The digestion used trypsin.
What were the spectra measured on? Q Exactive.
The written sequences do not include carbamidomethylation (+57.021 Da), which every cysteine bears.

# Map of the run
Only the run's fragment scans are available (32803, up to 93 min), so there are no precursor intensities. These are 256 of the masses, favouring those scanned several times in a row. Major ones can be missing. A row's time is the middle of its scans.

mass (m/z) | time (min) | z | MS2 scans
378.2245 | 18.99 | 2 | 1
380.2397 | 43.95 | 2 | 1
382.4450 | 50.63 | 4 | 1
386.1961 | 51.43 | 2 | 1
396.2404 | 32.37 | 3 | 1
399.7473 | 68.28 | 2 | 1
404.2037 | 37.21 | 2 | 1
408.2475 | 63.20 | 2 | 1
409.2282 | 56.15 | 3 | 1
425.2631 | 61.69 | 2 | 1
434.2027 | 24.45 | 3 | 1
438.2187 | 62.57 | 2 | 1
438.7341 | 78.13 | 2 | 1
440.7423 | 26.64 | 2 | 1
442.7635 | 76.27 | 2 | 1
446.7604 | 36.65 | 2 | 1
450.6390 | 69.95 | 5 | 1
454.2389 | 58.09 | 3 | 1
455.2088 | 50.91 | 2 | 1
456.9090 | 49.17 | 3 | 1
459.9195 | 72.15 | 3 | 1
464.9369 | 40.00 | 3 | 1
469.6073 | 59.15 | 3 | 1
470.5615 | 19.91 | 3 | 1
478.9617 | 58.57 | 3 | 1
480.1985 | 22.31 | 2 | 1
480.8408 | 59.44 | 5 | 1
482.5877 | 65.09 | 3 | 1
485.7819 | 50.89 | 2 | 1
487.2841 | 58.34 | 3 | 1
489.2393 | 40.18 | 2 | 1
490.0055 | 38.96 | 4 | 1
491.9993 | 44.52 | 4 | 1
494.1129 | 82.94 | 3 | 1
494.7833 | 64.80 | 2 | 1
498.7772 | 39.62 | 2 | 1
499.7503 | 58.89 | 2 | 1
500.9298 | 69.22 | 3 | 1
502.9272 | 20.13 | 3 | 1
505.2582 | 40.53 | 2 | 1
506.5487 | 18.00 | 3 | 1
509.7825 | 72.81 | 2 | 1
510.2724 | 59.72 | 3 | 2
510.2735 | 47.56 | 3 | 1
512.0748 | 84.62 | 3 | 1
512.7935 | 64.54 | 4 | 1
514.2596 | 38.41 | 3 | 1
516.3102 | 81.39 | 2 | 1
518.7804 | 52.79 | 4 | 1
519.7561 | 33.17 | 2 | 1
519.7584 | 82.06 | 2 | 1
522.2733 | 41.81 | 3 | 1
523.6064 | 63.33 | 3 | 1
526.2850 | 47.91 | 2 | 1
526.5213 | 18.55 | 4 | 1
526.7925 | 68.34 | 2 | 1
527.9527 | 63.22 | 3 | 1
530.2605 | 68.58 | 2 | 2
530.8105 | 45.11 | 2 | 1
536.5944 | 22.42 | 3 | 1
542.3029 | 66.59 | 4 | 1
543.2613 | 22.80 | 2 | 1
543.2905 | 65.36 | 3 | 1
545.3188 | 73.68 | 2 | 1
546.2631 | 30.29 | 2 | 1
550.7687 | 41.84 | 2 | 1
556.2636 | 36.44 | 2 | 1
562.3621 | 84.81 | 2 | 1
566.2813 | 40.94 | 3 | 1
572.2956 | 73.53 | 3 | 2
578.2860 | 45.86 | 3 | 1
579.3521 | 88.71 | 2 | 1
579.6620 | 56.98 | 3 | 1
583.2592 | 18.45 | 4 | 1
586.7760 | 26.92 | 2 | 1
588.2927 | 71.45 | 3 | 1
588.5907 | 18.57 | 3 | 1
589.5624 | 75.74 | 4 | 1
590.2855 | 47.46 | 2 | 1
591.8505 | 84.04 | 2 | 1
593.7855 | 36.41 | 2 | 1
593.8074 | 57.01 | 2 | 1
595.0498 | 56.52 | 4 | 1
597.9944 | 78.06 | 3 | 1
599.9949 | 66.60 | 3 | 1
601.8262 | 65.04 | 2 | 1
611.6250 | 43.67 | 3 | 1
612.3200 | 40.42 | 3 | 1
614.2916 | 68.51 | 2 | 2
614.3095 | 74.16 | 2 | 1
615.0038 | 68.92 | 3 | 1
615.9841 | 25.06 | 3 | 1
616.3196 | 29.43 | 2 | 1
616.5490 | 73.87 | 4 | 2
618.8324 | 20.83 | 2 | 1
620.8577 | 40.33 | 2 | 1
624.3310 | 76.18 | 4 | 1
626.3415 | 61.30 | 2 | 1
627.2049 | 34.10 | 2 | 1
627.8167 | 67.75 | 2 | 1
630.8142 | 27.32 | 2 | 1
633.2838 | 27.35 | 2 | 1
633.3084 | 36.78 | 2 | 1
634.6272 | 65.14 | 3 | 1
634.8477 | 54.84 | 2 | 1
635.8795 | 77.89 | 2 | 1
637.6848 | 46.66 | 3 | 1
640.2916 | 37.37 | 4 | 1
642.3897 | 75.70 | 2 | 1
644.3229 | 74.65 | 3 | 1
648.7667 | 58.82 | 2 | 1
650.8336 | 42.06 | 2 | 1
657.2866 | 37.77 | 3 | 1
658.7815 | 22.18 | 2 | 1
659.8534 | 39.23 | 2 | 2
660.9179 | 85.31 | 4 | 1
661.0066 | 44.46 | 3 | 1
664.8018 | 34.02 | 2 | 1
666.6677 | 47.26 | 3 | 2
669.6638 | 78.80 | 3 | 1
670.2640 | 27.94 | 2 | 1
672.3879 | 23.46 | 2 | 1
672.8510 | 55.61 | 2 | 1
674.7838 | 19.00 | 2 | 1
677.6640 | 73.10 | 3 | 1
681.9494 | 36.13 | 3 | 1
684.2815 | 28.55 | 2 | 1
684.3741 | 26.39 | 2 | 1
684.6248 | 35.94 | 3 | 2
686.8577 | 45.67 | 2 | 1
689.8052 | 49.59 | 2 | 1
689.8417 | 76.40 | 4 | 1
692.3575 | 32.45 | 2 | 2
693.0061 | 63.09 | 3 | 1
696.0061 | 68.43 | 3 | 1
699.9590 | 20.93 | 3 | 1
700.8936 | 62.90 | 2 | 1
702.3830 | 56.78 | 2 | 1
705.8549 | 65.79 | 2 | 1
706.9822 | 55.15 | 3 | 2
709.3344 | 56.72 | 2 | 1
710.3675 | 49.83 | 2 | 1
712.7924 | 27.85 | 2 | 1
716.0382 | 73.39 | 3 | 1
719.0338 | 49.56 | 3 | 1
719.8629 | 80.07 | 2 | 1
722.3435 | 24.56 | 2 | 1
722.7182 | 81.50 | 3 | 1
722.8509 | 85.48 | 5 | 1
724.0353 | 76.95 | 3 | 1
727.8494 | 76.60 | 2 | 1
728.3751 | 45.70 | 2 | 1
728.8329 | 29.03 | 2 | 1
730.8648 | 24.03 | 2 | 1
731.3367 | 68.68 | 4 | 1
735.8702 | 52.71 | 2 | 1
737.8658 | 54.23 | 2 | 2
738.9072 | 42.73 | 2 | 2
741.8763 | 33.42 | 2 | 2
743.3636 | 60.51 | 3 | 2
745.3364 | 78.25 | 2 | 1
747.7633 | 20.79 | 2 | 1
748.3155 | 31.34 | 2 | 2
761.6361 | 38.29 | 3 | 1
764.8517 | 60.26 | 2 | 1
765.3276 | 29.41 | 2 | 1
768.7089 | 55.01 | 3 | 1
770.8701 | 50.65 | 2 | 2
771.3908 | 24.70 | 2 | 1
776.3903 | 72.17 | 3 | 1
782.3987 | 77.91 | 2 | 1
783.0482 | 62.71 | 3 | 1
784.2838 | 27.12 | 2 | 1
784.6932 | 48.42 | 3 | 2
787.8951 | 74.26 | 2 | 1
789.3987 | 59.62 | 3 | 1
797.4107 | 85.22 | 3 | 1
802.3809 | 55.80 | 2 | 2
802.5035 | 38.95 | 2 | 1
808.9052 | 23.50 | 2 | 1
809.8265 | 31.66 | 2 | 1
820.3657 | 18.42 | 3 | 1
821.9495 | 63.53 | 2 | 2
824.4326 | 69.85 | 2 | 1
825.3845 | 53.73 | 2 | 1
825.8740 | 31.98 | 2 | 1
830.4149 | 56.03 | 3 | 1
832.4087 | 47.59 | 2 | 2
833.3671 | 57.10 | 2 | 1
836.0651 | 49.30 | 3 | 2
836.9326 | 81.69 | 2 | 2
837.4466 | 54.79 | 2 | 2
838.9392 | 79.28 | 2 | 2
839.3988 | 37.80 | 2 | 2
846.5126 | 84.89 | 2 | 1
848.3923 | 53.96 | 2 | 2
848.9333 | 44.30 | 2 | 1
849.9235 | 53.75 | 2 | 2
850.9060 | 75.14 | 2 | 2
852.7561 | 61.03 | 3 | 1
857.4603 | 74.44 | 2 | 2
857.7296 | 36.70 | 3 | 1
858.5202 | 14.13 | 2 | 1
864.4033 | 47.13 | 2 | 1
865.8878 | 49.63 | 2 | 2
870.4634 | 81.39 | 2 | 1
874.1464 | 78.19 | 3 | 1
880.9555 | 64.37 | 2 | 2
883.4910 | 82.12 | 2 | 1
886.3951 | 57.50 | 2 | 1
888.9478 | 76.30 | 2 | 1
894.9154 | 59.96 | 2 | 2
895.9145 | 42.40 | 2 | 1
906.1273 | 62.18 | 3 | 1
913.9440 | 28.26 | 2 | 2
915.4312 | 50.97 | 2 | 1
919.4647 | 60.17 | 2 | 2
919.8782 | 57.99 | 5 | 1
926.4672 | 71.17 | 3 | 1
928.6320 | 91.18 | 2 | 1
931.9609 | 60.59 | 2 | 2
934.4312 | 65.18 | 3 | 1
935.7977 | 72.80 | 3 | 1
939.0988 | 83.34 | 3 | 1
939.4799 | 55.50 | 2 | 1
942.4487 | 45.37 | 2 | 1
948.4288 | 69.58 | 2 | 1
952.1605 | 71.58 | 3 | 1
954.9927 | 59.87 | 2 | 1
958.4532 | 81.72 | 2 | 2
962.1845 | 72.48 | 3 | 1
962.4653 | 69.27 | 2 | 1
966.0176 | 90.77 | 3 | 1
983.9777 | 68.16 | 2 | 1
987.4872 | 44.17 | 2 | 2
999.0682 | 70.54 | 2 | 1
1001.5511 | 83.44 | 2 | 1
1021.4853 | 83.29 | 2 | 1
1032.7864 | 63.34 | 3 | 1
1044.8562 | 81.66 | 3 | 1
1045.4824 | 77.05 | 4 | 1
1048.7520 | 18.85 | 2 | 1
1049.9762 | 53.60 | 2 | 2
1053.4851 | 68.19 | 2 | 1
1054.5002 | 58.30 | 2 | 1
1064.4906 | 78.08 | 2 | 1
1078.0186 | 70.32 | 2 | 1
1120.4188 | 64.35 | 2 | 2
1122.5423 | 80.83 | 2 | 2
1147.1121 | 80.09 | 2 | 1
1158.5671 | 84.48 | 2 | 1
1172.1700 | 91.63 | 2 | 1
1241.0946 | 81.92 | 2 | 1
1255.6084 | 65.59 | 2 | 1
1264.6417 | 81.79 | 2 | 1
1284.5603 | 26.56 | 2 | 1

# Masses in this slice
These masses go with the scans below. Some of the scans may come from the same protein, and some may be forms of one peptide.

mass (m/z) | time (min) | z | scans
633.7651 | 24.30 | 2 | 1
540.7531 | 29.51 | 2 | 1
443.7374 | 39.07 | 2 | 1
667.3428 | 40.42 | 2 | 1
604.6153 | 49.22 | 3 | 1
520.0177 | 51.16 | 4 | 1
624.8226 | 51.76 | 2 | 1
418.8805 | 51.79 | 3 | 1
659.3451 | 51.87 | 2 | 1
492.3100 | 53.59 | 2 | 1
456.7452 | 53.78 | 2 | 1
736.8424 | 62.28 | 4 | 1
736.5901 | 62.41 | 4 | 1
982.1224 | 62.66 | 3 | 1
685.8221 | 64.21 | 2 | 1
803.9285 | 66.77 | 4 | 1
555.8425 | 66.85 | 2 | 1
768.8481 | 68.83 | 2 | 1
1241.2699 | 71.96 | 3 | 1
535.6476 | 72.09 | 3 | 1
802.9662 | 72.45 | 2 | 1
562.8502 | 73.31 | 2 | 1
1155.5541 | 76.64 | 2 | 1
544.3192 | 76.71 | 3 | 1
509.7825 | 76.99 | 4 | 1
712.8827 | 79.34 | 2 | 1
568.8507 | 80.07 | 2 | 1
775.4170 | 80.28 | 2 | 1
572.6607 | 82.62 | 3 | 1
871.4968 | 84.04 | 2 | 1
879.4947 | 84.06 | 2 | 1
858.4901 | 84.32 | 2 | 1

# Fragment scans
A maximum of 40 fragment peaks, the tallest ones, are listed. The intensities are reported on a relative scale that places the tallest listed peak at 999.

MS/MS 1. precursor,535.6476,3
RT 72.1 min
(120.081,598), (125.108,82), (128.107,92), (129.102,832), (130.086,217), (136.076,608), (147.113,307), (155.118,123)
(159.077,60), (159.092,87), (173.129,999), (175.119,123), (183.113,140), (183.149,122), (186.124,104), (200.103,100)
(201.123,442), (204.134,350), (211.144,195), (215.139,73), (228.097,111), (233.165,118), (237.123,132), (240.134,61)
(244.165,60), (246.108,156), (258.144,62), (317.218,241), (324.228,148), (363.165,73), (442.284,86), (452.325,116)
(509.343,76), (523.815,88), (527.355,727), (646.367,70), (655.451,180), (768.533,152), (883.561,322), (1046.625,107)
Call: LSISGTYDLKPLLGK
Confidence in the match: firm
Fragment annotation:
* 129.102 = y1-H2O
* 130.086 = y1-NH3
* 136.076 = Y immonium
* 147.113 = y1
* 159.077 = GT internal
* 173.129 = a2
* 183.113 = b2-H2O
* 183.149 = PL-CO internal
* 186.124 = y2-H2O
* 201.123 = b2
* 204.134 = y2
* 211.144 = PL internal
* 228.097 = SGT-H2O internal
* 240.134 = ISG-H2O internal
* 246.108 = SGT internal
* 258.144 = ISG internal
* 317.218 = y3
* 324.228 = PLL internal
* 442.284 = y8++
* 452.325 = LKPL internal
* 523.815 = y9++
* 527.355 = y5
* 646.367 = y12++
* 655.451 = y6
* 768.533 = y7
* 883.561 = y8
* 1046.625 = y9

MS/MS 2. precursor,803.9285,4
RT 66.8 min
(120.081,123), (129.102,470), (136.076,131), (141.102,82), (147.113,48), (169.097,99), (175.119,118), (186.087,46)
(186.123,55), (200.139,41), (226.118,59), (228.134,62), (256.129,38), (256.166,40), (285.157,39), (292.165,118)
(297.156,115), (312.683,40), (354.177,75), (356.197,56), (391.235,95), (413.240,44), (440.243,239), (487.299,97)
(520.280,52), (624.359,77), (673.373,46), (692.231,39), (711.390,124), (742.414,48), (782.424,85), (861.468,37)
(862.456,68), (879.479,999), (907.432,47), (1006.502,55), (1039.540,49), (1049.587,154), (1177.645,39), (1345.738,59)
Call: YKVENCLVNKVNLGFSPAQGLPASHAQLR isolated at M+2
Confidence in the match: good
Fragment annotation:
* 120.081 = F immonium
* 136.076 = Y immonium
* 141.102 = PA-CO internal
* 169.097 = PA internal
* 175.119 = y1
* 186.087 = QG internal
* 200.139 = NL-CO internal
* 228.134 = NL internal
* 256.129 = SPA internal
* 285.157 = NLG internal
* 292.165 = b2
* 297.156 = PAQ internal
* 312.683 = y5++
* 354.177 = PAQG internal
* 356.197 = y6++
* 391.235 = b3
* 440.243 = y8++
* 487.299 = y4
* 520.280 = b4
* 624.359 = y5
* 673.373 = y13++
* 711.390 = y6
* 782.424 = y7
* 861.468 = y8-H2O
* 862.456 = y8-NH3
* 879.479 = y8
* 907.432 = b7
* 1006.502 = b8
* 1049.587 = y10
* 1177.645 = y11
* 1345.738 = y13

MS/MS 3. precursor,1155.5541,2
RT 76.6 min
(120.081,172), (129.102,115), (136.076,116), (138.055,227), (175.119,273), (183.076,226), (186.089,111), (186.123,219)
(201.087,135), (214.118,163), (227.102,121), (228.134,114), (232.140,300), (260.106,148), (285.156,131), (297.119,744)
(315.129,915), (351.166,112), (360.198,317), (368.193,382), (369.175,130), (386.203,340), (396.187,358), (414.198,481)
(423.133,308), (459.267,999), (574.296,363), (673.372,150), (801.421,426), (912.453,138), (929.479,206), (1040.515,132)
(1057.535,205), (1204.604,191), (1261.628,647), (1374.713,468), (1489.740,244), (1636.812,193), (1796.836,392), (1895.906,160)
Call: EANVVCFDLGFQQGAVDVQGR isolated at M+1
Confidence in the match: firm
Fragment annotation:
* 120.081 = F immonium
* 175.119 = y1
* 183.076 = b2-H2O
* 186.089 = AN internal
* 186.123 = NV-CO internal
* 201.087 = b2
* 214.118 = NV internal
* 228.134 = VQ internal
* 232.140 = y2
* 260.106 = VC internal
* 285.156 = ANV internal
* 297.119 = b3-H2O
* 315.129 = b3
* 360.198 = y3
* 386.203 = a4
* 396.187 = b4-H2O
* 414.198 = b4
* 423.133 = CFD internal
* 459.267 = y4
* 574.296 = y5
* 801.421 = y8
* 912.453 = y9-NH3
* 929.479 = y9
* 1040.515 = y10-NH3
* 1057.535 = y10
* 1204.604 = y11
* 1261.628 = y12
* 1374.713 = y13
* 1489.740 = y14
* 1636.812 = y15
* 1796.836 = y16
* 1895.906 = y17

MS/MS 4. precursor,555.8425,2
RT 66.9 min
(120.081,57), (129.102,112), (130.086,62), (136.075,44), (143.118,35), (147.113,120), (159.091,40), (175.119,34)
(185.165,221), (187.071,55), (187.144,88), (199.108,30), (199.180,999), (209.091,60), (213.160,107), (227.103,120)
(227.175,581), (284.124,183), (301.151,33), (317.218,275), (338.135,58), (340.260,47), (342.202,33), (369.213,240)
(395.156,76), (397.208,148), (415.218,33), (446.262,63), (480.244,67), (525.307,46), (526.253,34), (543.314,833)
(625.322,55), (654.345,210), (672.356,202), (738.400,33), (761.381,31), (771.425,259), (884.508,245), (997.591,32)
Call: LLLVEPEGIK
Confidence in the match: firm
Fragment annotation:
* 129.102 = y1-H2O
* 130.086 = y1-NH3
* 147.113 = y1
* 185.165 = LV-CO internal
* 187.071 = EG internal
* 199.108 = EP-CO internal
* 199.180 = a2
* 209.091 = EP-H2O internal
* 213.160 = LV internal
* 227.103 = EP internal
* 227.175 = b2
* 284.124 = PEG internal
* 317.218 = y3
* 340.260 = b3
* 342.202 = LVE internal
* 397.208 = PEGI internal
* 446.262 = y4
* 525.307 = y5-H2O
* 543.314 = y5
* 654.345 = y6-H2O
* 672.356 = y6
* 771.425 = y7
* 884.508 = y8
* 997.591 = y9

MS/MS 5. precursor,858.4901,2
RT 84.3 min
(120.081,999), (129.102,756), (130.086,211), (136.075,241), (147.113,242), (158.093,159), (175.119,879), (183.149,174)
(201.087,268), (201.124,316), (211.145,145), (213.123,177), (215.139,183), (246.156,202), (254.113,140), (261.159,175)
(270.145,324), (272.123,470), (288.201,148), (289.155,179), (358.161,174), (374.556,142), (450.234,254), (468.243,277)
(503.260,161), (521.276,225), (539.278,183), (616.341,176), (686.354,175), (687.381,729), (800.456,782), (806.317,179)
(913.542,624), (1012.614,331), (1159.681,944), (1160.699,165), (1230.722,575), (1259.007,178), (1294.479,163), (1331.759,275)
Call: EAALTAFVLIALQEAR
Confidence in the match: firm
Fragment annotation:
* 120.081 = F immonium
* 158.093 = y1-NH3
* 175.119 = y1
* 201.087 = b2
* 215.139 = LT internal
* 246.156 = y2
* 254.113 = b3-H2O
* 272.123 = b3
* 468.243 = b5-H2O
* 503.260 = y4
* 539.278 = b6-H2O
* 616.341 = y5
* 686.354 = b7-H2O
* 687.381 = y6
* 800.456 = y7
* 913.542 = y8
* 1012.614 = y9
* 1159.681 = y10
* 1230.722 = y11
* 1331.759 = y12

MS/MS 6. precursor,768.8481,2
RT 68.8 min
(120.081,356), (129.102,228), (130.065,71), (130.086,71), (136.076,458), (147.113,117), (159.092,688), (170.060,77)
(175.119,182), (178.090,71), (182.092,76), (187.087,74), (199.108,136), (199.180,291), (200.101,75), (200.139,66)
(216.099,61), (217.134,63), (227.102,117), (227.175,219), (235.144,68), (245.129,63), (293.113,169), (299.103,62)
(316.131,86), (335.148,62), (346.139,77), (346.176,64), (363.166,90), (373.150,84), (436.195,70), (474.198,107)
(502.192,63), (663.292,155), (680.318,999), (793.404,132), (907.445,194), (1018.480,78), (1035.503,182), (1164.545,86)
Call: ADWEQNIPFTCR
Confidence in the match: firm
Fragment annotation:
* 120.081 = F immonium
* 159.092 = W immonium
* 175.119 = y1
* 217.134 = PF-CO internal
* 245.129 = PF internal
* 316.131 = WE internal
* 335.148 = y2
* 346.176 = PFT internal
* 373.150 = b3
* 436.195 = y3
* 474.198 = a4
* 502.192 = b4
* 663.292 = y5-NH3
* 680.318 = y5
* 793.404 = y6
* 907.445 = y7
* 1018.480 = y8-NH3
* 1035.503 = y8
* 1164.545 = y9

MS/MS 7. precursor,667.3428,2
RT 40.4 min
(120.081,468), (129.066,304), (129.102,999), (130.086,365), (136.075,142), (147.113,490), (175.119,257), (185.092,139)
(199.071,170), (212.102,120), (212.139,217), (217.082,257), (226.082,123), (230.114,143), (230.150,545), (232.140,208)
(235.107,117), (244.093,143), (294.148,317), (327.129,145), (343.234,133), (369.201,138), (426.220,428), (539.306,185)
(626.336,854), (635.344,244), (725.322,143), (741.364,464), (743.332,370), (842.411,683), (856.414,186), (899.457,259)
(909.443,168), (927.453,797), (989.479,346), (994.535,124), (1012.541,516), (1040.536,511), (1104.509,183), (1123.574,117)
Call: ENLDRDIALM[Oxidation]K
Confidence in the match: firm
Fragment annotation:
* 129.102 = y1-H2O
* 130.086 = y1-NH3
* 147.113 = y1
* 226.082 = b2-H2O
* 230.150 = y2-CH4SO
* 244.093 = b2
* 294.148 = y2
* 343.234 = y3-CH4SO
* 635.344 = parent-CH4SO++
* 725.322 = b6-H2O
* 743.332 = b6
* 856.414 = b7
* 899.457 = a8
* 909.443 = b8-H2O
* 927.453 = b8
* 1012.541 = a9
* 1040.536 = b9
* 1123.574 = b10-CH4SO

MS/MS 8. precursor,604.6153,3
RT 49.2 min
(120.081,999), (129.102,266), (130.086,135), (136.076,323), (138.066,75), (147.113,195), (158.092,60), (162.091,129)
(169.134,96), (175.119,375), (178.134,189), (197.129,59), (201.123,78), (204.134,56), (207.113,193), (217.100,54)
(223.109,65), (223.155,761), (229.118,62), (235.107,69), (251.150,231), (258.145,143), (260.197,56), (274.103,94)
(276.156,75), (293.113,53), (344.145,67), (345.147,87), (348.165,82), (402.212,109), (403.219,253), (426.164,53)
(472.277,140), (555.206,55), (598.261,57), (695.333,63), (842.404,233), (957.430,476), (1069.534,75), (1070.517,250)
Call: FSEGASYPDHTFPVEK isolated at M+1
Confidence in the match: good
Fragment annotation:
* 120.081 = F immonium
* 129.102 = y1-H2O
* 130.086 = y1-NH3
* 136.076 = Y immonium
* 147.113 = y1
* 207.113 = a2
* 217.100 = b2-H2O
* 235.107 = b2
* 258.145 = y2-H2O
* 274.103 = SEG internal
* 276.156 = y2
* 472.277 = y4
* 598.261 = PDHTF internal
* 1069.534 = y9

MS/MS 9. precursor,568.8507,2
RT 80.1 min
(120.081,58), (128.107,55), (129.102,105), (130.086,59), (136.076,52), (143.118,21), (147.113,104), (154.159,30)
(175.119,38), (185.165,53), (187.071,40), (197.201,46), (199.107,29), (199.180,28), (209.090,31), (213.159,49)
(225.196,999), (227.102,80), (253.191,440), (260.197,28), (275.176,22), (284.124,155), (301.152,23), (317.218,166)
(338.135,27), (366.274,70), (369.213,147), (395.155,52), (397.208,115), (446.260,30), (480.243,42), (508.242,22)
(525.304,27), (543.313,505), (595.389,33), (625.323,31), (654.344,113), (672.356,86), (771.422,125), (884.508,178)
Against scan 4, the neutral mass is about 26.02 Da heavier. Recurring here: scan 4's y1, y3, y4, y5, y6, y7 and y8. Shifted by that mass: scan 4's b2 to 253.191, b3 to 366.274.
Call: [Delta:H(2)C(2)]-LLLVEPEGIK
Confidence in the match: good
Fragment annotation:
* 129.102 = y1-H2O
* 130.086 = y1-NH3
* 147.113 = y1
* 185.165 = LV-CO internal
* 187.071 = EG internal
* 199.107 = EP-CO internal
* 209.090 = EP-H2O internal
* 213.159 = LV internal
* 225.196 = a2
* 227.102 = EP internal
* 253.191 = b2
* 260.197 = y2
* 284.124 = PEG internal
* 317.218 = y3
* 366.274 = b3
* 397.208 = PEGI internal
* 446.260 = y4
* 525.304 = y5-H2O
* 543.313 = y5
* 654.344 = y6-H2O
* 672.356 = y6
* 771.422 = y7
* 884.508 = y8

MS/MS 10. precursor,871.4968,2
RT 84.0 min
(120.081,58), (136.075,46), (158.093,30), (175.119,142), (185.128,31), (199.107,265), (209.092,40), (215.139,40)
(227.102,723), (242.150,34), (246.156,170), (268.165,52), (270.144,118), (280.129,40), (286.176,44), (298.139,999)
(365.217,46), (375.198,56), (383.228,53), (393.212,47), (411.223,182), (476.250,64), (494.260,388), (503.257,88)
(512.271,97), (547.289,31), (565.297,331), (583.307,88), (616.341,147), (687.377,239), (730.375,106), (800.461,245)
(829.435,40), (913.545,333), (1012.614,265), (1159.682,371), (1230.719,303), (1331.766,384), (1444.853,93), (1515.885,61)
Relative to scan 5, the neutral mass is about 26.01 Da heavier. Recurring here: scan 5's y5, y6, y7, y8, y9, y10, y11 and y12. Moved by the same mass: scan 5's b2 to 227.102, b3 to 298.139.
Call: [Delta:H(2)C(2)]-EAALTAFVLIALQEAR
Confidence in the match: good
Fragment annotation:
* 120.081 = F immonium
* 158.093 = y1-NH3
* 175.119 = y1
* 185.128 = AL internal
* 199.107 = a2
* 209.092 = b2-H2O
* 215.139 = LT internal
* 227.102 = b2
* 242.150 = LQ internal
* 246.156 = y2
* 268.165 = ALT-H2O internal
* 270.144 = a3
* 280.129 = b3-H2O
* 286.176 = ALT internal
* 298.139 = b3
* 375.198 = y3
* 383.228 = a4
* 393.212 = b4-H2O
* 411.223 = b4
* 494.260 = b5-H2O
* 503.257 = y4
* 512.271 = b5
* 565.297 = b6-H2O
* 583.307 = b6
* 616.341 = y5
* 687.377 = y6
* 730.375 = b7
* 800.461 = y7
* 913.545 = y8
* 1012.614 = y9
* 1159.682 = y10
* 1230.719 = y11
* 1331.766 = y12
* 1444.853 = y13
* 1515.885 = y14

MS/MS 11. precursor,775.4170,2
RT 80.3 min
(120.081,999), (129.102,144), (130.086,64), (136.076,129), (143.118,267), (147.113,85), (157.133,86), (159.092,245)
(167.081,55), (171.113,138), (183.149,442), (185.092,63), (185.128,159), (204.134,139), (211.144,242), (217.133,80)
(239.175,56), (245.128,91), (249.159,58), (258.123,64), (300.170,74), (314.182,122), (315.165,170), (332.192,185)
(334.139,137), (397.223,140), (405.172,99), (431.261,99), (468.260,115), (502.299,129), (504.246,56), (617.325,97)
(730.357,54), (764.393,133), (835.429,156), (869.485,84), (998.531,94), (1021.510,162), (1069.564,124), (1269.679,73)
Call: GIFPLWAFDAVQGK isolated at M+1
Confidence in the match: firm
Fragment annotation:
* 120.081 = F immonium
* 129.102 = y1-H2O
* 130.086 = y1-NH3
* 143.118 = a2
* 147.113 = y1
* 159.092 = W immonium
* 171.113 = b2
* 183.149 = PL-CO internal
* 204.134 = y2
* 211.144 = PL internal
* 217.133 = FP-CO internal
* 245.128 = FP internal
* 258.123 = WA internal
* 300.170 = b3-H2O
* 314.182 = y3-H2O
* 315.165 = y3-NH3
* 332.192 = y3
* 334.139 = AFD internal
* 397.223 = b4-H2O
* 431.261 = y4
* 468.260 = PLWA internal
* 502.299 = y5
* 617.325 = y6
* 730.357 = PLWAFD internal
* 764.393 = y7
* 835.429 = y8
* 1021.510 = y9

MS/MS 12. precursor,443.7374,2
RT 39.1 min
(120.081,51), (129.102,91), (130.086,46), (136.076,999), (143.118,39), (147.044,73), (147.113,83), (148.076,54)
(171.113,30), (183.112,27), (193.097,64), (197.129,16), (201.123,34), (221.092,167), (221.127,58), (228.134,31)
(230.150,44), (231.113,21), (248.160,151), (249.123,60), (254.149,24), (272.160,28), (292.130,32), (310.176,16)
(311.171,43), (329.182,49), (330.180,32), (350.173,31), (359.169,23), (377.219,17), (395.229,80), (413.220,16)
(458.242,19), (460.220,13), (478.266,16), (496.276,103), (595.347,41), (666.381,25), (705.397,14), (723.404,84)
Call: YGAVTFTK
Confidence in the match: firm
Fragment annotation:
* 120.081 = F immonium
* 129.102 = y1-H2O
* 130.086 = y1-NH3
* 136.076 = Y immonium
* 143.118 = AV-CO internal
* 147.113 = y1
* 171.113 = AV internal
* 183.112 = VT-H2O internal
* 193.097 = a2
* 201.123 = VT internal
* 221.092 = b2
* 221.127 = TF-CO internal
* 228.134 = GAV internal
* 230.150 = y2-H2O
* 231.113 = TF-H2O internal
* 248.160 = y2
* 249.123 = TF internal
* 254.149 = AVT-H2O internal
* 272.160 = AVT internal
* 292.130 = b3
* 329.182 = GAVT internal
* 350.173 = TFT internal
* 377.219 = y3-H2O
* 395.229 = y3
* 478.266 = y4-H2O
* 496.276 = y4
* 595.347 = y5
* 666.381 = y6
* 705.397 = y7-H2O
* 723.404 = y7

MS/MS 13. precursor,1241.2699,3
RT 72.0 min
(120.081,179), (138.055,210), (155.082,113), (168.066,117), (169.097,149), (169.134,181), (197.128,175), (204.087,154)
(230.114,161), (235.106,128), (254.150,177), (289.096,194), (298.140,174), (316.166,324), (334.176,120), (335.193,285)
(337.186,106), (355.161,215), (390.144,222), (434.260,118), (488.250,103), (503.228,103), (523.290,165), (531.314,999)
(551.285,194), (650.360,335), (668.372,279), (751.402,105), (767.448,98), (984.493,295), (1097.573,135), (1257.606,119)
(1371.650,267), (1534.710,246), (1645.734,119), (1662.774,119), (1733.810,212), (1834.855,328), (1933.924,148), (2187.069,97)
Call: FSVATQTCQITPAEGPVVTAQYNCLGCVHPVSTK isolated at M+1
Confidence in the match: firm
Fragment annotation:
* 120.081 = F immonium
* 155.082 = GP internal
* 169.097 = PA internal
* 169.134 = PV-CO internal
* 197.128 = PV internal
* 230.114 = TQ internal
* 235.106 = b2
* 254.150 = GPV internal
* 289.096 = CQ internal
* 298.140 = PAE internal
* 316.166 = b3-H2O
* 334.176 = b3
* 335.193 = y3
* 355.161 = PAEG internal
* 390.144 = QTC internal
* 434.260 = y4
* 488.250 = b5-H2O
* 503.228 = TCQI internal
* 531.314 = y5
* 551.285 = PAEGPV internal
* 650.360 = y6-H2O
* 668.372 = y6
* 767.448 = y7
* 984.493 = y9
* 1097.573 = y10
* 1257.606 = y11
* 1371.650 = y12
* 1534.710 = b14
* 1645.734 = y14-NH3
* 1662.774 = y14
* 1733.810 = y15
* 1834.855 = y16
* 1933.924 = y17
* 2187.069 = b21

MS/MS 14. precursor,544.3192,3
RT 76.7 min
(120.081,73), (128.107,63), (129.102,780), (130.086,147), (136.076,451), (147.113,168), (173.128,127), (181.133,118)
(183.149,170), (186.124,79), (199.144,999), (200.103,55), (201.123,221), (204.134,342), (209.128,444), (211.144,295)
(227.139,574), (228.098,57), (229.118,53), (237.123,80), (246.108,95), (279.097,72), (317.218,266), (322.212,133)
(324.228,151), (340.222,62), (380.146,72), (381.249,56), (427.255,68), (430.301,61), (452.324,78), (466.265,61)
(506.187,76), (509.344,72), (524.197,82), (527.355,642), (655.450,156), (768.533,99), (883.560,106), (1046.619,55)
Compared with scan 1, the neutral mass is about 26.01 Da heavier. Recurring here: scan 1's y1, y2, y3, y5, y6, y7, y8 and y9. Moved by the same mass: that scan's b2 to 227.139.
Call: [Delta:H(2)C(2)]-LSISGTYDLKPLLGK
Confidence in the match: good
Fragment annotation:
* 129.102 = y1-H2O
* 130.086 = y1-NH3
* 136.076 = Y immonium
* 147.113 = y1
* 173.128 = SI-CO internal
* 183.149 = PL-CO internal
* 186.124 = y2-H2O
* 199.144 = a2
* 201.123 = SI internal
* 204.134 = y2
* 209.128 = b2-H2O
* 211.144 = PL internal
* 227.139 = b2
* 228.098 = SGT-H2O internal
* 229.118 = DL internal
* 246.108 = SGT internal
* 279.097 = YD internal
* 317.218 = y3
* 322.212 = b3-H2O
* 324.228 = PLL internal
* 340.222 = b3
* 380.146 = TYD internal
* 381.249 = PLLG internal
* 427.255 = b4
* 430.301 = y4
* 452.324 = LKPL internal
* 466.265 = b5-H2O
* 527.355 = y5
* 655.450 = y6
* 768.533 = y7
* 883.560 = y8
* 1046.619 = y9

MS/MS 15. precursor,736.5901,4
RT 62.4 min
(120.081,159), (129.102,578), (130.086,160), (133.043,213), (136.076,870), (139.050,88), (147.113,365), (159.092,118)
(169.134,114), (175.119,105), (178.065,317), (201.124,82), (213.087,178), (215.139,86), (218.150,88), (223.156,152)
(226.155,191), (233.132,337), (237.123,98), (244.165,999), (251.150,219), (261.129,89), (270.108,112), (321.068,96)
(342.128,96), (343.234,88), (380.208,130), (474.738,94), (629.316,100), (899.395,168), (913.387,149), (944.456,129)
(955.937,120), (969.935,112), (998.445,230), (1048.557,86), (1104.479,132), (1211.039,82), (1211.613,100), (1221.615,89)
Call: CCSESLVDRRPCFSALGPDETYVPK
Confidence in the match: good
Fragment annotation:
* 120.081 = F immonium
* 129.102 = y1-H2O
* 130.086 = y1-NH3
* 133.043 = a1
* 136.076 = Y immonium
* 147.113 = y1
* 201.124 = SL internal
* 213.087 = PD internal
* 226.155 = y2-H2O
* 244.165 = y2
* 270.108 = GPD internal
* 321.068 = b2
* 342.128 = PDE internal
* 343.234 = y3
* 474.738 = y8++
* 913.387 = b15++
* 969.935 = b16++
* 998.445 = b17++
* 1104.479 = b19++

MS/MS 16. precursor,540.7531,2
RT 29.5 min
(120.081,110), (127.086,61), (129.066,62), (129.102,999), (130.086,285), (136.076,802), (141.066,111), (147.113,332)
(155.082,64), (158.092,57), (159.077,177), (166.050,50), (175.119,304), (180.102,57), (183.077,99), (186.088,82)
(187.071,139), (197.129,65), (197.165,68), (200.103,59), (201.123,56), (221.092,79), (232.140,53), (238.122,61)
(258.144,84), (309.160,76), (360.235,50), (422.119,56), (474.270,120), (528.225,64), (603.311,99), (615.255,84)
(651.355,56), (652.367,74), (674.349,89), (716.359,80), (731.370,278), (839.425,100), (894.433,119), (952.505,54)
Call: GEYGAEAVER
Confidence in the match: firm
Fragment annotation:
* 136.076 = Y immonium
* 158.092 = y1-NH3
* 159.077 = a2
* 175.119 = y1
* 187.071 = b2
* 474.270 = y4
* 603.311 = y5
* 674.349 = y6
* 731.370 = y7
* 894.433 = y8

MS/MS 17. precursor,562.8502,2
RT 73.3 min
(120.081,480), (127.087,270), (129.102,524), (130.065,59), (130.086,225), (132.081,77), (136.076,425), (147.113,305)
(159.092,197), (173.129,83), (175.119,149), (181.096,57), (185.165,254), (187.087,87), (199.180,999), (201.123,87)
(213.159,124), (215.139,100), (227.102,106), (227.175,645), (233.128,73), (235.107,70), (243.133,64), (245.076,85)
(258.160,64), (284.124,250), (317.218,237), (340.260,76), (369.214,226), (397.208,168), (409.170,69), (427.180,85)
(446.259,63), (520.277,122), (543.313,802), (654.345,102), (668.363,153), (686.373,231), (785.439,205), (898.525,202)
Compared with scan 4, this peptide measures about 14.02 Da heavier. Recurring here: that scan's b2, b3, y1, y3, y4 and y5. Moved by the same mass: that scan's y6 to 686.373, y7 to 785.439, y8 to 898.525.
Call: LLLVE[Methyl]PEGIK
Confidence in the match: good
Fragment annotation:
* 129.102 = y1-H2O
* 130.086 = y1-NH3
* 147.113 = y1
* 185.165 = LV-CO internal
* 199.180 = a2
* 213.159 = LV internal
* 215.139 = VE[Methyl]-CO internal
* 227.102 = PE internal
* 227.175 = b2
* 243.133 = VE[Methyl] internal
* 284.124 = PEG internal
* 317.218 = y3
* 340.260 = b3
* 397.208 = PEGI internal
* 427.180 = E[Methyl]PEG internal
* 446.259 = y4
* 543.313 = y5
* 668.363 = y6-H2O
* 686.373 = y6
* 785.439 = y7
* 898.525 = y8

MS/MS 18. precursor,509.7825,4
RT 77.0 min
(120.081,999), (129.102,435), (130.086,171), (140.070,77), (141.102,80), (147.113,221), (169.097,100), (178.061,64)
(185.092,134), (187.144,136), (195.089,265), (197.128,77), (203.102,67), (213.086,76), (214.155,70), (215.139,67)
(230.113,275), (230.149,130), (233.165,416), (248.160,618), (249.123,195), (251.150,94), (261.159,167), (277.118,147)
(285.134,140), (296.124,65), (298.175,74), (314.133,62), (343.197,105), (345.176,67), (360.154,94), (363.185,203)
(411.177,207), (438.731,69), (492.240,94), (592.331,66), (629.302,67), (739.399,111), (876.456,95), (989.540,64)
Call: LFETTLTQILHFTKDTK
Confidence in the match: firm
Fragment annotation:
* 120.081 = F immonium
* 129.102 = y1-H2O
* 130.086 = y1-NH3
* 147.113 = y1
* 185.092 = TT-H2O internal
* 187.144 = TL-CO internal
* 197.128 = TL-H2O internal
* 203.102 = TT internal
* 215.139 = TL internal
* 230.113 = TQ internal
* 230.149 = y2-H2O
* 233.165 = a2
* 248.160 = y2
* 249.123 = FT internal
* 251.150 = LH internal
* 261.159 = b2
* 277.118 = FE internal
* 285.134 = HF internal
* 343.197 = LTQ internal
* 345.176 = y3-H2O
* 363.185 = y3
* 438.731 = y7++
* 592.331 = y5
* 739.399 = y6
* 876.456 = y7
* 989.540 = y8

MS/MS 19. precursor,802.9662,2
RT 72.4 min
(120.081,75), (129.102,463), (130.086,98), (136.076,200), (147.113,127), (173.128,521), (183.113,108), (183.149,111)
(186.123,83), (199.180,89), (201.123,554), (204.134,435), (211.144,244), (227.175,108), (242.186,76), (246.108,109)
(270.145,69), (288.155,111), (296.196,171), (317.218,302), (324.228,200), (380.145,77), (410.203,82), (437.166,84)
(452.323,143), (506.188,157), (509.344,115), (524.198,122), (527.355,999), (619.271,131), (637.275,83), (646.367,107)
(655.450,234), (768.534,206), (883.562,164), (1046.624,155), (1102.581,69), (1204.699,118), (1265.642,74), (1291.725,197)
The same neutral mass as scan 1, at another charge and at about the same time. Shared peaks include that scan's y2, y3, y5, y6, y7, y8, y9 and y12++.
Call: LSISGTYDLKPLLGK
Confidence in the match: firm
Fragment annotation:
* 129.102 = y1-H2O
* 130.086 = y1-NH3
* 136.076 = Y immonium
* 147.113 = y1
* 173.128 = a2
* 183.113 = b2-H2O
* 183.149 = PL-CO internal
* 186.123 = y2-H2O
* 199.180 = LL-CO internal
* 201.123 = b2
* 204.134 = y2
* 211.144 = PL internal
* 227.175 = LL internal
* 242.186 = LK internal
* 246.108 = SGT internal
* 270.145 = SIS-H2O internal
* 288.155 = SIS internal
* 296.196 = b3-H2O
* 317.218 = y3
* 324.228 = PLL internal
* 380.145 = TYD internal
* 437.166 = GTYD internal
* 452.323 = LKPL internal
* 527.355 = y5
* 646.367 = y12++
* 655.450 = y6
* 768.534 = y7
* 883.562 = y8
* 1046.624 = y9
* 1204.699 = y11
* 1291.725 = y12

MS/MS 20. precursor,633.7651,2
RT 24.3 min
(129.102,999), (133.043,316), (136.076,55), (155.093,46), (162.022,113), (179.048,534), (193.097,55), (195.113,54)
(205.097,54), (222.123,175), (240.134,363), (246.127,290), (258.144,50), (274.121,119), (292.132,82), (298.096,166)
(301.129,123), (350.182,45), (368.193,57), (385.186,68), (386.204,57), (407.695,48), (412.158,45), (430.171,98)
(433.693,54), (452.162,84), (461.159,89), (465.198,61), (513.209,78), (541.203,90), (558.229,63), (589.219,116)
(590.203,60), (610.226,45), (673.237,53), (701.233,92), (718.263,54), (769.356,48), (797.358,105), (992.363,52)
Call: EKQEYHCIC
Confidence in the match: firm
Fragment annotation:
* 133.043 = C(cam) immonium
* 136.076 = Y immonium
* 179.048 = y1
* 240.134 = b2-H2O
* 258.144 = b2
* 274.121 = y2-H2O
* 292.132 = y2
* 368.193 = b3-H2O
* 386.204 = b3
* 412.158 = EYH-H2O internal
* 430.171 = EYH internal
* 452.162 = y3
* 461.159 = YHC internal
* 558.229 = QEYH internal
* 589.219 = y4
* 590.203 = EYHC internal
* 797.358 = b6-H2O
* 992.363 = y7-NH3

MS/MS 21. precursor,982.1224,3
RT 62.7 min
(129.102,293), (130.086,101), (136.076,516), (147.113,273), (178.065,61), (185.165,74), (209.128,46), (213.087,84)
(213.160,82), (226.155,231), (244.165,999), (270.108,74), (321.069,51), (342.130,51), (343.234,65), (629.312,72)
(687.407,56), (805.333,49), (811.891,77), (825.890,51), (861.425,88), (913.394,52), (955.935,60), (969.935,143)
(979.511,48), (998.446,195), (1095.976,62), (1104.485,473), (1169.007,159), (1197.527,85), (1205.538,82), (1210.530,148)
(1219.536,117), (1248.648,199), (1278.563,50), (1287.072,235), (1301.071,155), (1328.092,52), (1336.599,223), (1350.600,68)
Call: CCSESLVDRRPCFSALGPDETYVPK isolated at M+1
Confidence in the match: good
Fragment annotation:
* 129.102 = y1-H2O
* 130.086 = y1-NH3
* 136.076 = Y immonium
* 147.113 = y1
* 185.165 = LV-CO internal
* 213.087 = PD internal
* 213.160 = LV internal
* 226.155 = y2-H2O
* 244.165 = y2
* 270.108 = GPD internal
* 321.069 = b2
* 342.130 = PDE internal
* 343.234 = y3
* 913.394 = b15++
* 969.935 = b16++
* 998.446 = b17++
* 1095.976 = b19-NH3++
* 1104.485 = b19++
* 1169.007 = b20++
* 1210.530 = b21-H2O++
* 1219.536 = b21++
* 1301.071 = b22++
* 1350.600 = b23++

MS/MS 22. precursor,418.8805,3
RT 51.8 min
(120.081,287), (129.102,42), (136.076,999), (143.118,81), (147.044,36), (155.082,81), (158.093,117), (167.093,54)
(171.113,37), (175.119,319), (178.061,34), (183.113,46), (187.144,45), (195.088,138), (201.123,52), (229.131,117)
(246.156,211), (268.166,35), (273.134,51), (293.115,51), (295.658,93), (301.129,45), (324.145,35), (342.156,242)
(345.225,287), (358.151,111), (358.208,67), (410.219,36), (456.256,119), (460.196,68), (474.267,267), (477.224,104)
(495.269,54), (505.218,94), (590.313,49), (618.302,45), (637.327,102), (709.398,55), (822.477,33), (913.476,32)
Call: FGHYLYEVAR
Confidence in the match: firm
Fragment annotation:
* 120.081 = F immonium
* 136.076 = Y immonium
* 143.118 = VA-CO internal
* 158.093 = y1-NH3
* 167.093 = GH-CO internal
* 171.113 = VA internal
* 175.119 = y1
* 195.088 = GH internal
* 229.131 = y2-NH3
* 246.156 = y2
* 273.134 = HY-CO internal
* 293.115 = YE internal
* 301.129 = HY internal
* 324.145 = b3-H2O
* 342.156 = b3
* 345.225 = y3
* 358.151 = GHY internal
* 456.256 = y4-H2O
* 474.267 = y4
* 477.224 = a4
* 505.218 = b4
* 590.313 = a5
* 618.302 = b5
* 637.327 = y5
* 913.476 = y7

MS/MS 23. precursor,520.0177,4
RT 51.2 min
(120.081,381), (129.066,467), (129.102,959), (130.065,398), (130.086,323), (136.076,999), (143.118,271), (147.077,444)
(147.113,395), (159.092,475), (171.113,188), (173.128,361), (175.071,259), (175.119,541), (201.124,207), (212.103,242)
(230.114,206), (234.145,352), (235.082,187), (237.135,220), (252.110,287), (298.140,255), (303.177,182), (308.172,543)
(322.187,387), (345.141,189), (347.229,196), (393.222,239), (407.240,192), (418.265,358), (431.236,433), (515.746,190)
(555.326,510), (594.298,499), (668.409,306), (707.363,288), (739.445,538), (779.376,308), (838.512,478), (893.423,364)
Call: AVHVNWLINHNNAYQQR
Confidence in the match: firm
Fragment annotation:
* 136.076 = Y immonium
* 143.118 = a2
* 159.092 = W immonium
* 171.113 = b2
* 175.119 = y1
* 303.177 = y2
* 308.172 = b3
* 407.240 = b4
* 431.236 = y3
* 515.746 = y8++
* 594.298 = y4
* 707.363 = b6
* 779.376 = y6
* 893.423 = y7

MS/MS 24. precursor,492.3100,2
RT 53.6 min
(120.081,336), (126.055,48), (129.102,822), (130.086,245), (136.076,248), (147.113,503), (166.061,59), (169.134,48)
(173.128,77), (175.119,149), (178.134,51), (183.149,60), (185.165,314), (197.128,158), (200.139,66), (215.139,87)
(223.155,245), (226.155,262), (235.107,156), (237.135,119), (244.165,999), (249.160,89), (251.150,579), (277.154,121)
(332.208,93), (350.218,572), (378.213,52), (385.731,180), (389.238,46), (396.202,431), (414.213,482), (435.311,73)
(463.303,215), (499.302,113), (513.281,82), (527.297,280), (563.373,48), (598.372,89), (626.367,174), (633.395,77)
Call: LVHLYIPK isolated at M+1
Confidence in the match: firm
Fragment annotation:
* 129.102 = y1-H2O
* 130.086 = y1-NH3
* 136.076 = Y immonium
* 147.113 = y1
* 185.165 = a2
* 223.155 = HL-CO internal
* 226.155 = y2-H2O
* 237.135 = VH internal
* 244.165 = y2
* 249.160 = LY-CO internal
* 251.150 = HL internal
* 277.154 = LY internal
* 332.208 = b3-H2O
* 350.218 = b3
* 385.731 = y6++
* 414.213 = HLY internal
* 435.311 = a4
* 463.303 = b4
* 513.281 = VHLY internal
* 527.297 = HLYI internal
* 598.372 = a5
* 626.367 = b5
* 633.395 = y5

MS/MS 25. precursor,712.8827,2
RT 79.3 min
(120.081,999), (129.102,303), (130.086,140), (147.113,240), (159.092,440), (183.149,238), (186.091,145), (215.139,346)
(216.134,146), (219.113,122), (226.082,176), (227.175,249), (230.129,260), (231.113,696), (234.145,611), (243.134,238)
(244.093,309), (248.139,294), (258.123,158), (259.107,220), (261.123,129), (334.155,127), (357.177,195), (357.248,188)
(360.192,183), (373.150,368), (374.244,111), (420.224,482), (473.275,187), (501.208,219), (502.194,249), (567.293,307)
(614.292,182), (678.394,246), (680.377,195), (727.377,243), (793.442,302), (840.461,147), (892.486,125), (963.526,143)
Call: QFNEILLFWSK
Confidence in the match: firm
Fragment annotation:
* 120.081 = F immonium
* 129.102 = y1-H2O
* 130.086 = y1-NH3
* 147.113 = y1
* 159.092 = W immonium
* 215.139 = EI-CO internal
* 216.134 = y2-H2O
* 226.082 = NE-H2O internal
* 227.175 = IL internal
* 234.145 = y2
* 243.134 = EI internal
* 244.093 = NE internal
* 248.139 = a2
* 258.123 = b2-H2O
* 259.107 = b2-NH3
* 334.155 = FW internal
* 357.177 = NEI internal
* 373.150 = b3-NH3
* 374.244 = LLF internal
* 420.224 = y3
* 501.208 = b4-H2O
* 502.194 = b4-NH3
* 567.293 = y4
* 614.292 = b5-H2O
* 680.377 = y5
* 727.377 = b6-H2O
* 840.461 = b7-H2O

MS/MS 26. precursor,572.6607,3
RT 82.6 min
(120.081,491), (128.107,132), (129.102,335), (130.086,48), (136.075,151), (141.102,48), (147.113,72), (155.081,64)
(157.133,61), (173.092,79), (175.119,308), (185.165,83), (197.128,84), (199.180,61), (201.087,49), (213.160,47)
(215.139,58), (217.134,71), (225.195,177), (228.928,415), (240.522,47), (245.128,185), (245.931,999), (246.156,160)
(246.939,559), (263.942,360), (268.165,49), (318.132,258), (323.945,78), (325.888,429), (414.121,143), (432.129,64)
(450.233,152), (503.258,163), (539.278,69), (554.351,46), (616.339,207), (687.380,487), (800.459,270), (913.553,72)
Same neutral mass as scan 5, in a different charge state, but 2 min earlier. Shared peaks include scan 5's b2, y1, y2, y4, y5, y6, y7 and y8.
Call: EAALTAFVLIALQEAR
Confidence in the match: firm
Fragment annotation:
* 120.081 = F immonium
* 173.092 = a2
* 175.119 = y1
* 201.087 = b2
* 246.156 = y2
* 503.258 = y4
* 539.278 = b6-H2O
* 616.339 = y5
* 687.380 = y6
* 800.459 = y7
* 913.553 = y8

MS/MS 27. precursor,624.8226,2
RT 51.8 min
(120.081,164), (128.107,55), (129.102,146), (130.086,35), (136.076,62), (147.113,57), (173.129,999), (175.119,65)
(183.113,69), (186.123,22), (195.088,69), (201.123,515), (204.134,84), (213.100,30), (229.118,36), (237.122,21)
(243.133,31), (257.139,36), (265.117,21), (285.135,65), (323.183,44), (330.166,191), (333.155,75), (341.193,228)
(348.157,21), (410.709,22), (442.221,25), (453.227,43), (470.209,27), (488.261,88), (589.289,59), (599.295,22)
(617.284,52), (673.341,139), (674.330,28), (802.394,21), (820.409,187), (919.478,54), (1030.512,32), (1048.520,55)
Call: SIEVFGQFHGK
Confidence in the match: firm
Fragment annotation:
* 120.081 = F immonium
* 129.102 = y1-H2O
* 130.086 = y1-NH3
* 147.113 = y1
* 173.129 = a2
* 183.113 = b2-H2O
* 186.123 = y2-H2O
* 195.088 = HG internal
* 201.123 = b2
* 204.134 = y2
* 229.118 = EV internal
* 243.133 = IE internal
* 257.139 = FH-CO internal
* 285.135 = FH internal
* 323.183 = y3-H2O
* 330.166 = b3
* 333.155 = FGQ internal
* 341.193 = y3
* 410.709 = y7++
* 488.261 = y4
* 599.295 = y5-NH3
* 673.341 = y6
* 820.409 = y7
* 919.478 = y8
* 1030.512 = y9-H2O
* 1048.520 = y9

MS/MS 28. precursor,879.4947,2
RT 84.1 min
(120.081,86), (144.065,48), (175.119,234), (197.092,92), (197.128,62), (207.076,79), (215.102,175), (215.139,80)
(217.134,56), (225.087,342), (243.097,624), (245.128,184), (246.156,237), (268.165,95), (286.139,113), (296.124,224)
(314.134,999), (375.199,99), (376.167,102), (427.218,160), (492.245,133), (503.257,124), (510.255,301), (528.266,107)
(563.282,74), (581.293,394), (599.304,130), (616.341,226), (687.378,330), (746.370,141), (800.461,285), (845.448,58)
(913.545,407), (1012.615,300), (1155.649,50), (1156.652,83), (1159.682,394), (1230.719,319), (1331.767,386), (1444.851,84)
Relative to scan 5, this peptide measures about 42.01 Da heavier. Recurring here: that scan's y5, y6, y7, y8, y9, y10, y11 and y12. Moved by the same mass: that scan's b2 to 243.097, b3 to 314.134.
Call: [Acetyl]-EAALTAFVLIALQEAR
Confidence in the match: good
Fragment annotation:
* 120.081 = F immonium
* 144.065 = a1
* 175.119 = y1
* 197.128 = LT-H2O internal
* 215.102 = a2
* 215.139 = LT internal
* 225.087 = b2-H2O
* 243.097 = b2
* 246.156 = y2
* 286.139 = a3
* 296.124 = b3-H2O
* 314.134 = b3
* 375.199 = y3
* 427.218 = b4
* 503.257 = y4
* 510.255 = b5-H2O
* 528.266 = b5
* 581.293 = b6-H2O
* 599.304 = b6
* 616.341 = y5
* 687.378 = y6
* 746.370 = b7
* 800.461 = y7
* 913.545 = y8
* 1012.615 = y9
* 1159.682 = y10
* 1230.719 = y11
* 1331.767 = y12
* 1444.851 = y13

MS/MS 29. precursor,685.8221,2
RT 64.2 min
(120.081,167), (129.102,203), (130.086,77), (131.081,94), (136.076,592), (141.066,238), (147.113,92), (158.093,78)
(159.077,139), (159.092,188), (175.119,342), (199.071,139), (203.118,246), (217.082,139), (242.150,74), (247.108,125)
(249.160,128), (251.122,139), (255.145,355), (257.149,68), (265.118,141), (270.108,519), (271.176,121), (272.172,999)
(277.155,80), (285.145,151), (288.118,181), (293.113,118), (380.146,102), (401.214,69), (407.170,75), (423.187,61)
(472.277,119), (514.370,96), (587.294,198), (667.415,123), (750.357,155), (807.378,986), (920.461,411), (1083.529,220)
Call: ASEYLGYWEPR
Confidence in the match: firm
Fragment annotation:
* 131.081 = a2
* 136.076 = Y immonium
* 141.066 = b2-H2O
* 158.093 = y1-NH3
* 159.077 = b2
* 159.092 = W immonium
* 175.119 = y1
* 199.071 = SE-H2O internal
* 217.082 = SE internal
* 249.160 = YL-CO internal
* 255.145 = y2-NH3
* 265.118 = EY-CO internal
* 270.108 = b3-H2O
* 272.172 = y2
* 277.155 = YL internal
* 288.118 = b3
* 293.113 = EY internal
* 380.146 = SEY internal
* 401.214 = y3
* 407.170 = GYW internal
* 587.294 = y4
* 750.357 = y5
* 807.378 = y6
* 920.461 = y7
* 1083.529 = y8

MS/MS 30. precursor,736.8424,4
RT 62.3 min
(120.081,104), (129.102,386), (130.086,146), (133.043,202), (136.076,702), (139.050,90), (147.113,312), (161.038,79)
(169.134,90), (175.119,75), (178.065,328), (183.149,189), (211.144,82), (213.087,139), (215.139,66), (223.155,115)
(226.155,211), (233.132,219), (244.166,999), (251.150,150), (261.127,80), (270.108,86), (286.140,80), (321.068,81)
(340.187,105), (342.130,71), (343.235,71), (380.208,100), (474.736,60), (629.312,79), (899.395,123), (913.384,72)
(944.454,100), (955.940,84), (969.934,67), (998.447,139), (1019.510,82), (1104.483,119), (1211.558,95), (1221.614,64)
Call: CCSESLVDRRPCFSALGPDETYVPK isolated at M+1
Confidence in the match: good
Fragment annotation:
* 120.081 = F immonium
* 129.102 = y1-H2O
* 130.086 = y1-NH3
* 133.043 = a1
* 136.076 = Y immonium
* 147.113 = y1
* 213.087 = PD internal
* 226.155 = y2-H2O
* 244.166 = y2
* 270.108 = GPD internal
* 321.068 = b2
* 342.130 = PDE internal
* 343.235 = y3
* 474.736 = y8++
* 913.384 = b15++
* 969.934 = b16++
* 998.447 = b17++
* 1104.483 = b19++

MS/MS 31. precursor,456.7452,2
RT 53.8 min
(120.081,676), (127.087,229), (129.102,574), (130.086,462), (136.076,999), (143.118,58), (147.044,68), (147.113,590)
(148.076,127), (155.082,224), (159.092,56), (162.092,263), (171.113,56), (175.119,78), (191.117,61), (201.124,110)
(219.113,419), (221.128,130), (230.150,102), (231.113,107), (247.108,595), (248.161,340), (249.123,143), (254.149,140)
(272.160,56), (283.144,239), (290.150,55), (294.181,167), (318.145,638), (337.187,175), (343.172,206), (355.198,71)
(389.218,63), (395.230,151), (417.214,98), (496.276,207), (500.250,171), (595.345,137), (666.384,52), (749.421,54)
Relative to scan 12, the neutral mass is about 26.02 Da heavier. The peaks in common include scan 12's y1, y2, y3, y4, y5 and y6. Moved by the same mass: scan 12's b2 to 247.108, b3 to 318.145.
Call: [Delta:H(2)C(2)]-YGAVTFTK
Confidence in the match: fair
Fragment annotation:
* 120.081 = F immonium
* 129.102 = y1-H2O
* 130.086 = y1-NH3
* 136.076 = Y immonium
* 143.118 = AV-CO internal
* 147.113 = y1
* 162.092 = a1
* 171.113 = AV internal
* 201.124 = VT internal
* 219.113 = a2
* 221.128 = TF-CO internal
* 230.150 = y2-H2O
* 231.113 = TF-H2O internal
* 247.108 = b2
* 248.161 = y2
* 249.123 = TF internal
* 254.149 = AVT-H2O internal
* 272.160 = AVT internal
* 290.150 = a3
* 318.145 = b3
* 389.218 = a4
* 395.230 = y3
* 417.214 = b4
* 496.276 = y4
* 500.250 = b5-H2O
* 595.345 = y5
* 666.384 = y6

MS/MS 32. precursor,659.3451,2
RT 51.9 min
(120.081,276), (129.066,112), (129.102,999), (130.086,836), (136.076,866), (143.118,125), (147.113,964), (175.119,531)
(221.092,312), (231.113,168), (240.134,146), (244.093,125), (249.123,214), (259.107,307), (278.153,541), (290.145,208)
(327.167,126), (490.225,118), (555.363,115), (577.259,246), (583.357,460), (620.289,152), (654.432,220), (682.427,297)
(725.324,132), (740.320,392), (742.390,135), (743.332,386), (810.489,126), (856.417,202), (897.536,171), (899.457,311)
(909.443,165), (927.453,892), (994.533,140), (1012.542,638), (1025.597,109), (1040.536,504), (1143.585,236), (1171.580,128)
Against scan 7, this peptide measures about 16.00 Da lighter. Recurring here: that scan's b2, b6, b7, b8, b9 and y1. Moved by the same mass: scan 7's y2 to 278.153.
Call: ENLDRDIALMK
Confidence in the match: firm
Fragment annotation:
* 129.102 = y1-H2O
* 130.086 = y1-NH3
* 147.113 = y1
* 244.093 = b2
* 278.153 = y2
* 725.324 = b6-H2O
* 743.332 = b6
* 856.417 = b7
* 899.457 = a8
* 909.443 = b8-H2O
* 927.453 = b8
* 1012.542 = a9
* 1040.536 = b9
* 1143.585 = a10
* 1171.580 = b10

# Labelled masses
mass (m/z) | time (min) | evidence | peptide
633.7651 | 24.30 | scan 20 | EKQEYHCIC
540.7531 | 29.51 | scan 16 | GEYGAEAVER
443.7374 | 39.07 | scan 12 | YGAVTFTK
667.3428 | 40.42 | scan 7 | ENLDRDIALM[Oxidation]K
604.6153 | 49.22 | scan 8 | FSEGASYPDHTFPVEK isolated at M+1
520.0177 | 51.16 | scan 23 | AVHVNWLINHNNAYQQR
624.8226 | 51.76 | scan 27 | SIEVFGQFHGK
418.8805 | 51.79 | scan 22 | FGHYLYEVAR
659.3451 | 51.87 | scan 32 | ENLDRDIALMK
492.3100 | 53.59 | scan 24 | LVHLYIPK isolated at M+1
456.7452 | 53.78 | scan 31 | [Delta:H(2)C(2)]-YGAVTFTK (uncertain)
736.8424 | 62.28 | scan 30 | CCSESLVDRRPCFSALGPDETYVPK isolated at M+1
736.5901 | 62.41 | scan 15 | CCSESLVDRRPCFSALGPDETYVPK
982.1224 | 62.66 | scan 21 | CCSESLVDRRPCFSALGPDETYVPK isolated at M+1
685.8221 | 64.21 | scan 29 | ASEYLGYWEPR
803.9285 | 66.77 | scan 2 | YKVENCLVNKVNLGFSPAQGLPASHAQLR isolated at M+2
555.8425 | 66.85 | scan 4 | LLLVEPEGIK
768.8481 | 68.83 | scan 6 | ADWEQNIPFTCR
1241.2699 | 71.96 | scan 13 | FSVATQTCQITPAEGPVVTAQYNCLGCVHPVSTK isolated at M+1
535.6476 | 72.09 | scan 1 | LSISGTYDLKPLLGK
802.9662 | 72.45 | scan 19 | LSISGTYDLKPLLGK
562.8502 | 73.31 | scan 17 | LLLVE[Methyl]PEGIK
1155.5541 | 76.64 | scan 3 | EANVVCFDLGFQQGAVDVQGR isolated at M+1
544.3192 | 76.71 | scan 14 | [Delta:H(2)C(2)]-LSISGTYDLKPLLGK
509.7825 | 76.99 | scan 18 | LFETTLTQILHFTKDTK
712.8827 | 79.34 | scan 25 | QFNEILLFWSK
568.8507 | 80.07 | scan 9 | [Delta:H(2)C(2)]-LLLVEPEGIK
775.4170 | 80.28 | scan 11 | GIFPLWAFDAVQGK isolated at M+1
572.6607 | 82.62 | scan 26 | EAALTAFVLIALQEAR
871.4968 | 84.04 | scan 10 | [Delta:H(2)C(2)]-EAALTAFVLIALQEAR
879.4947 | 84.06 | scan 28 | [Acetyl]-EAALTAFVLIALQEAR
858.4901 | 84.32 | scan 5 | EAALTAFVLIALQEAR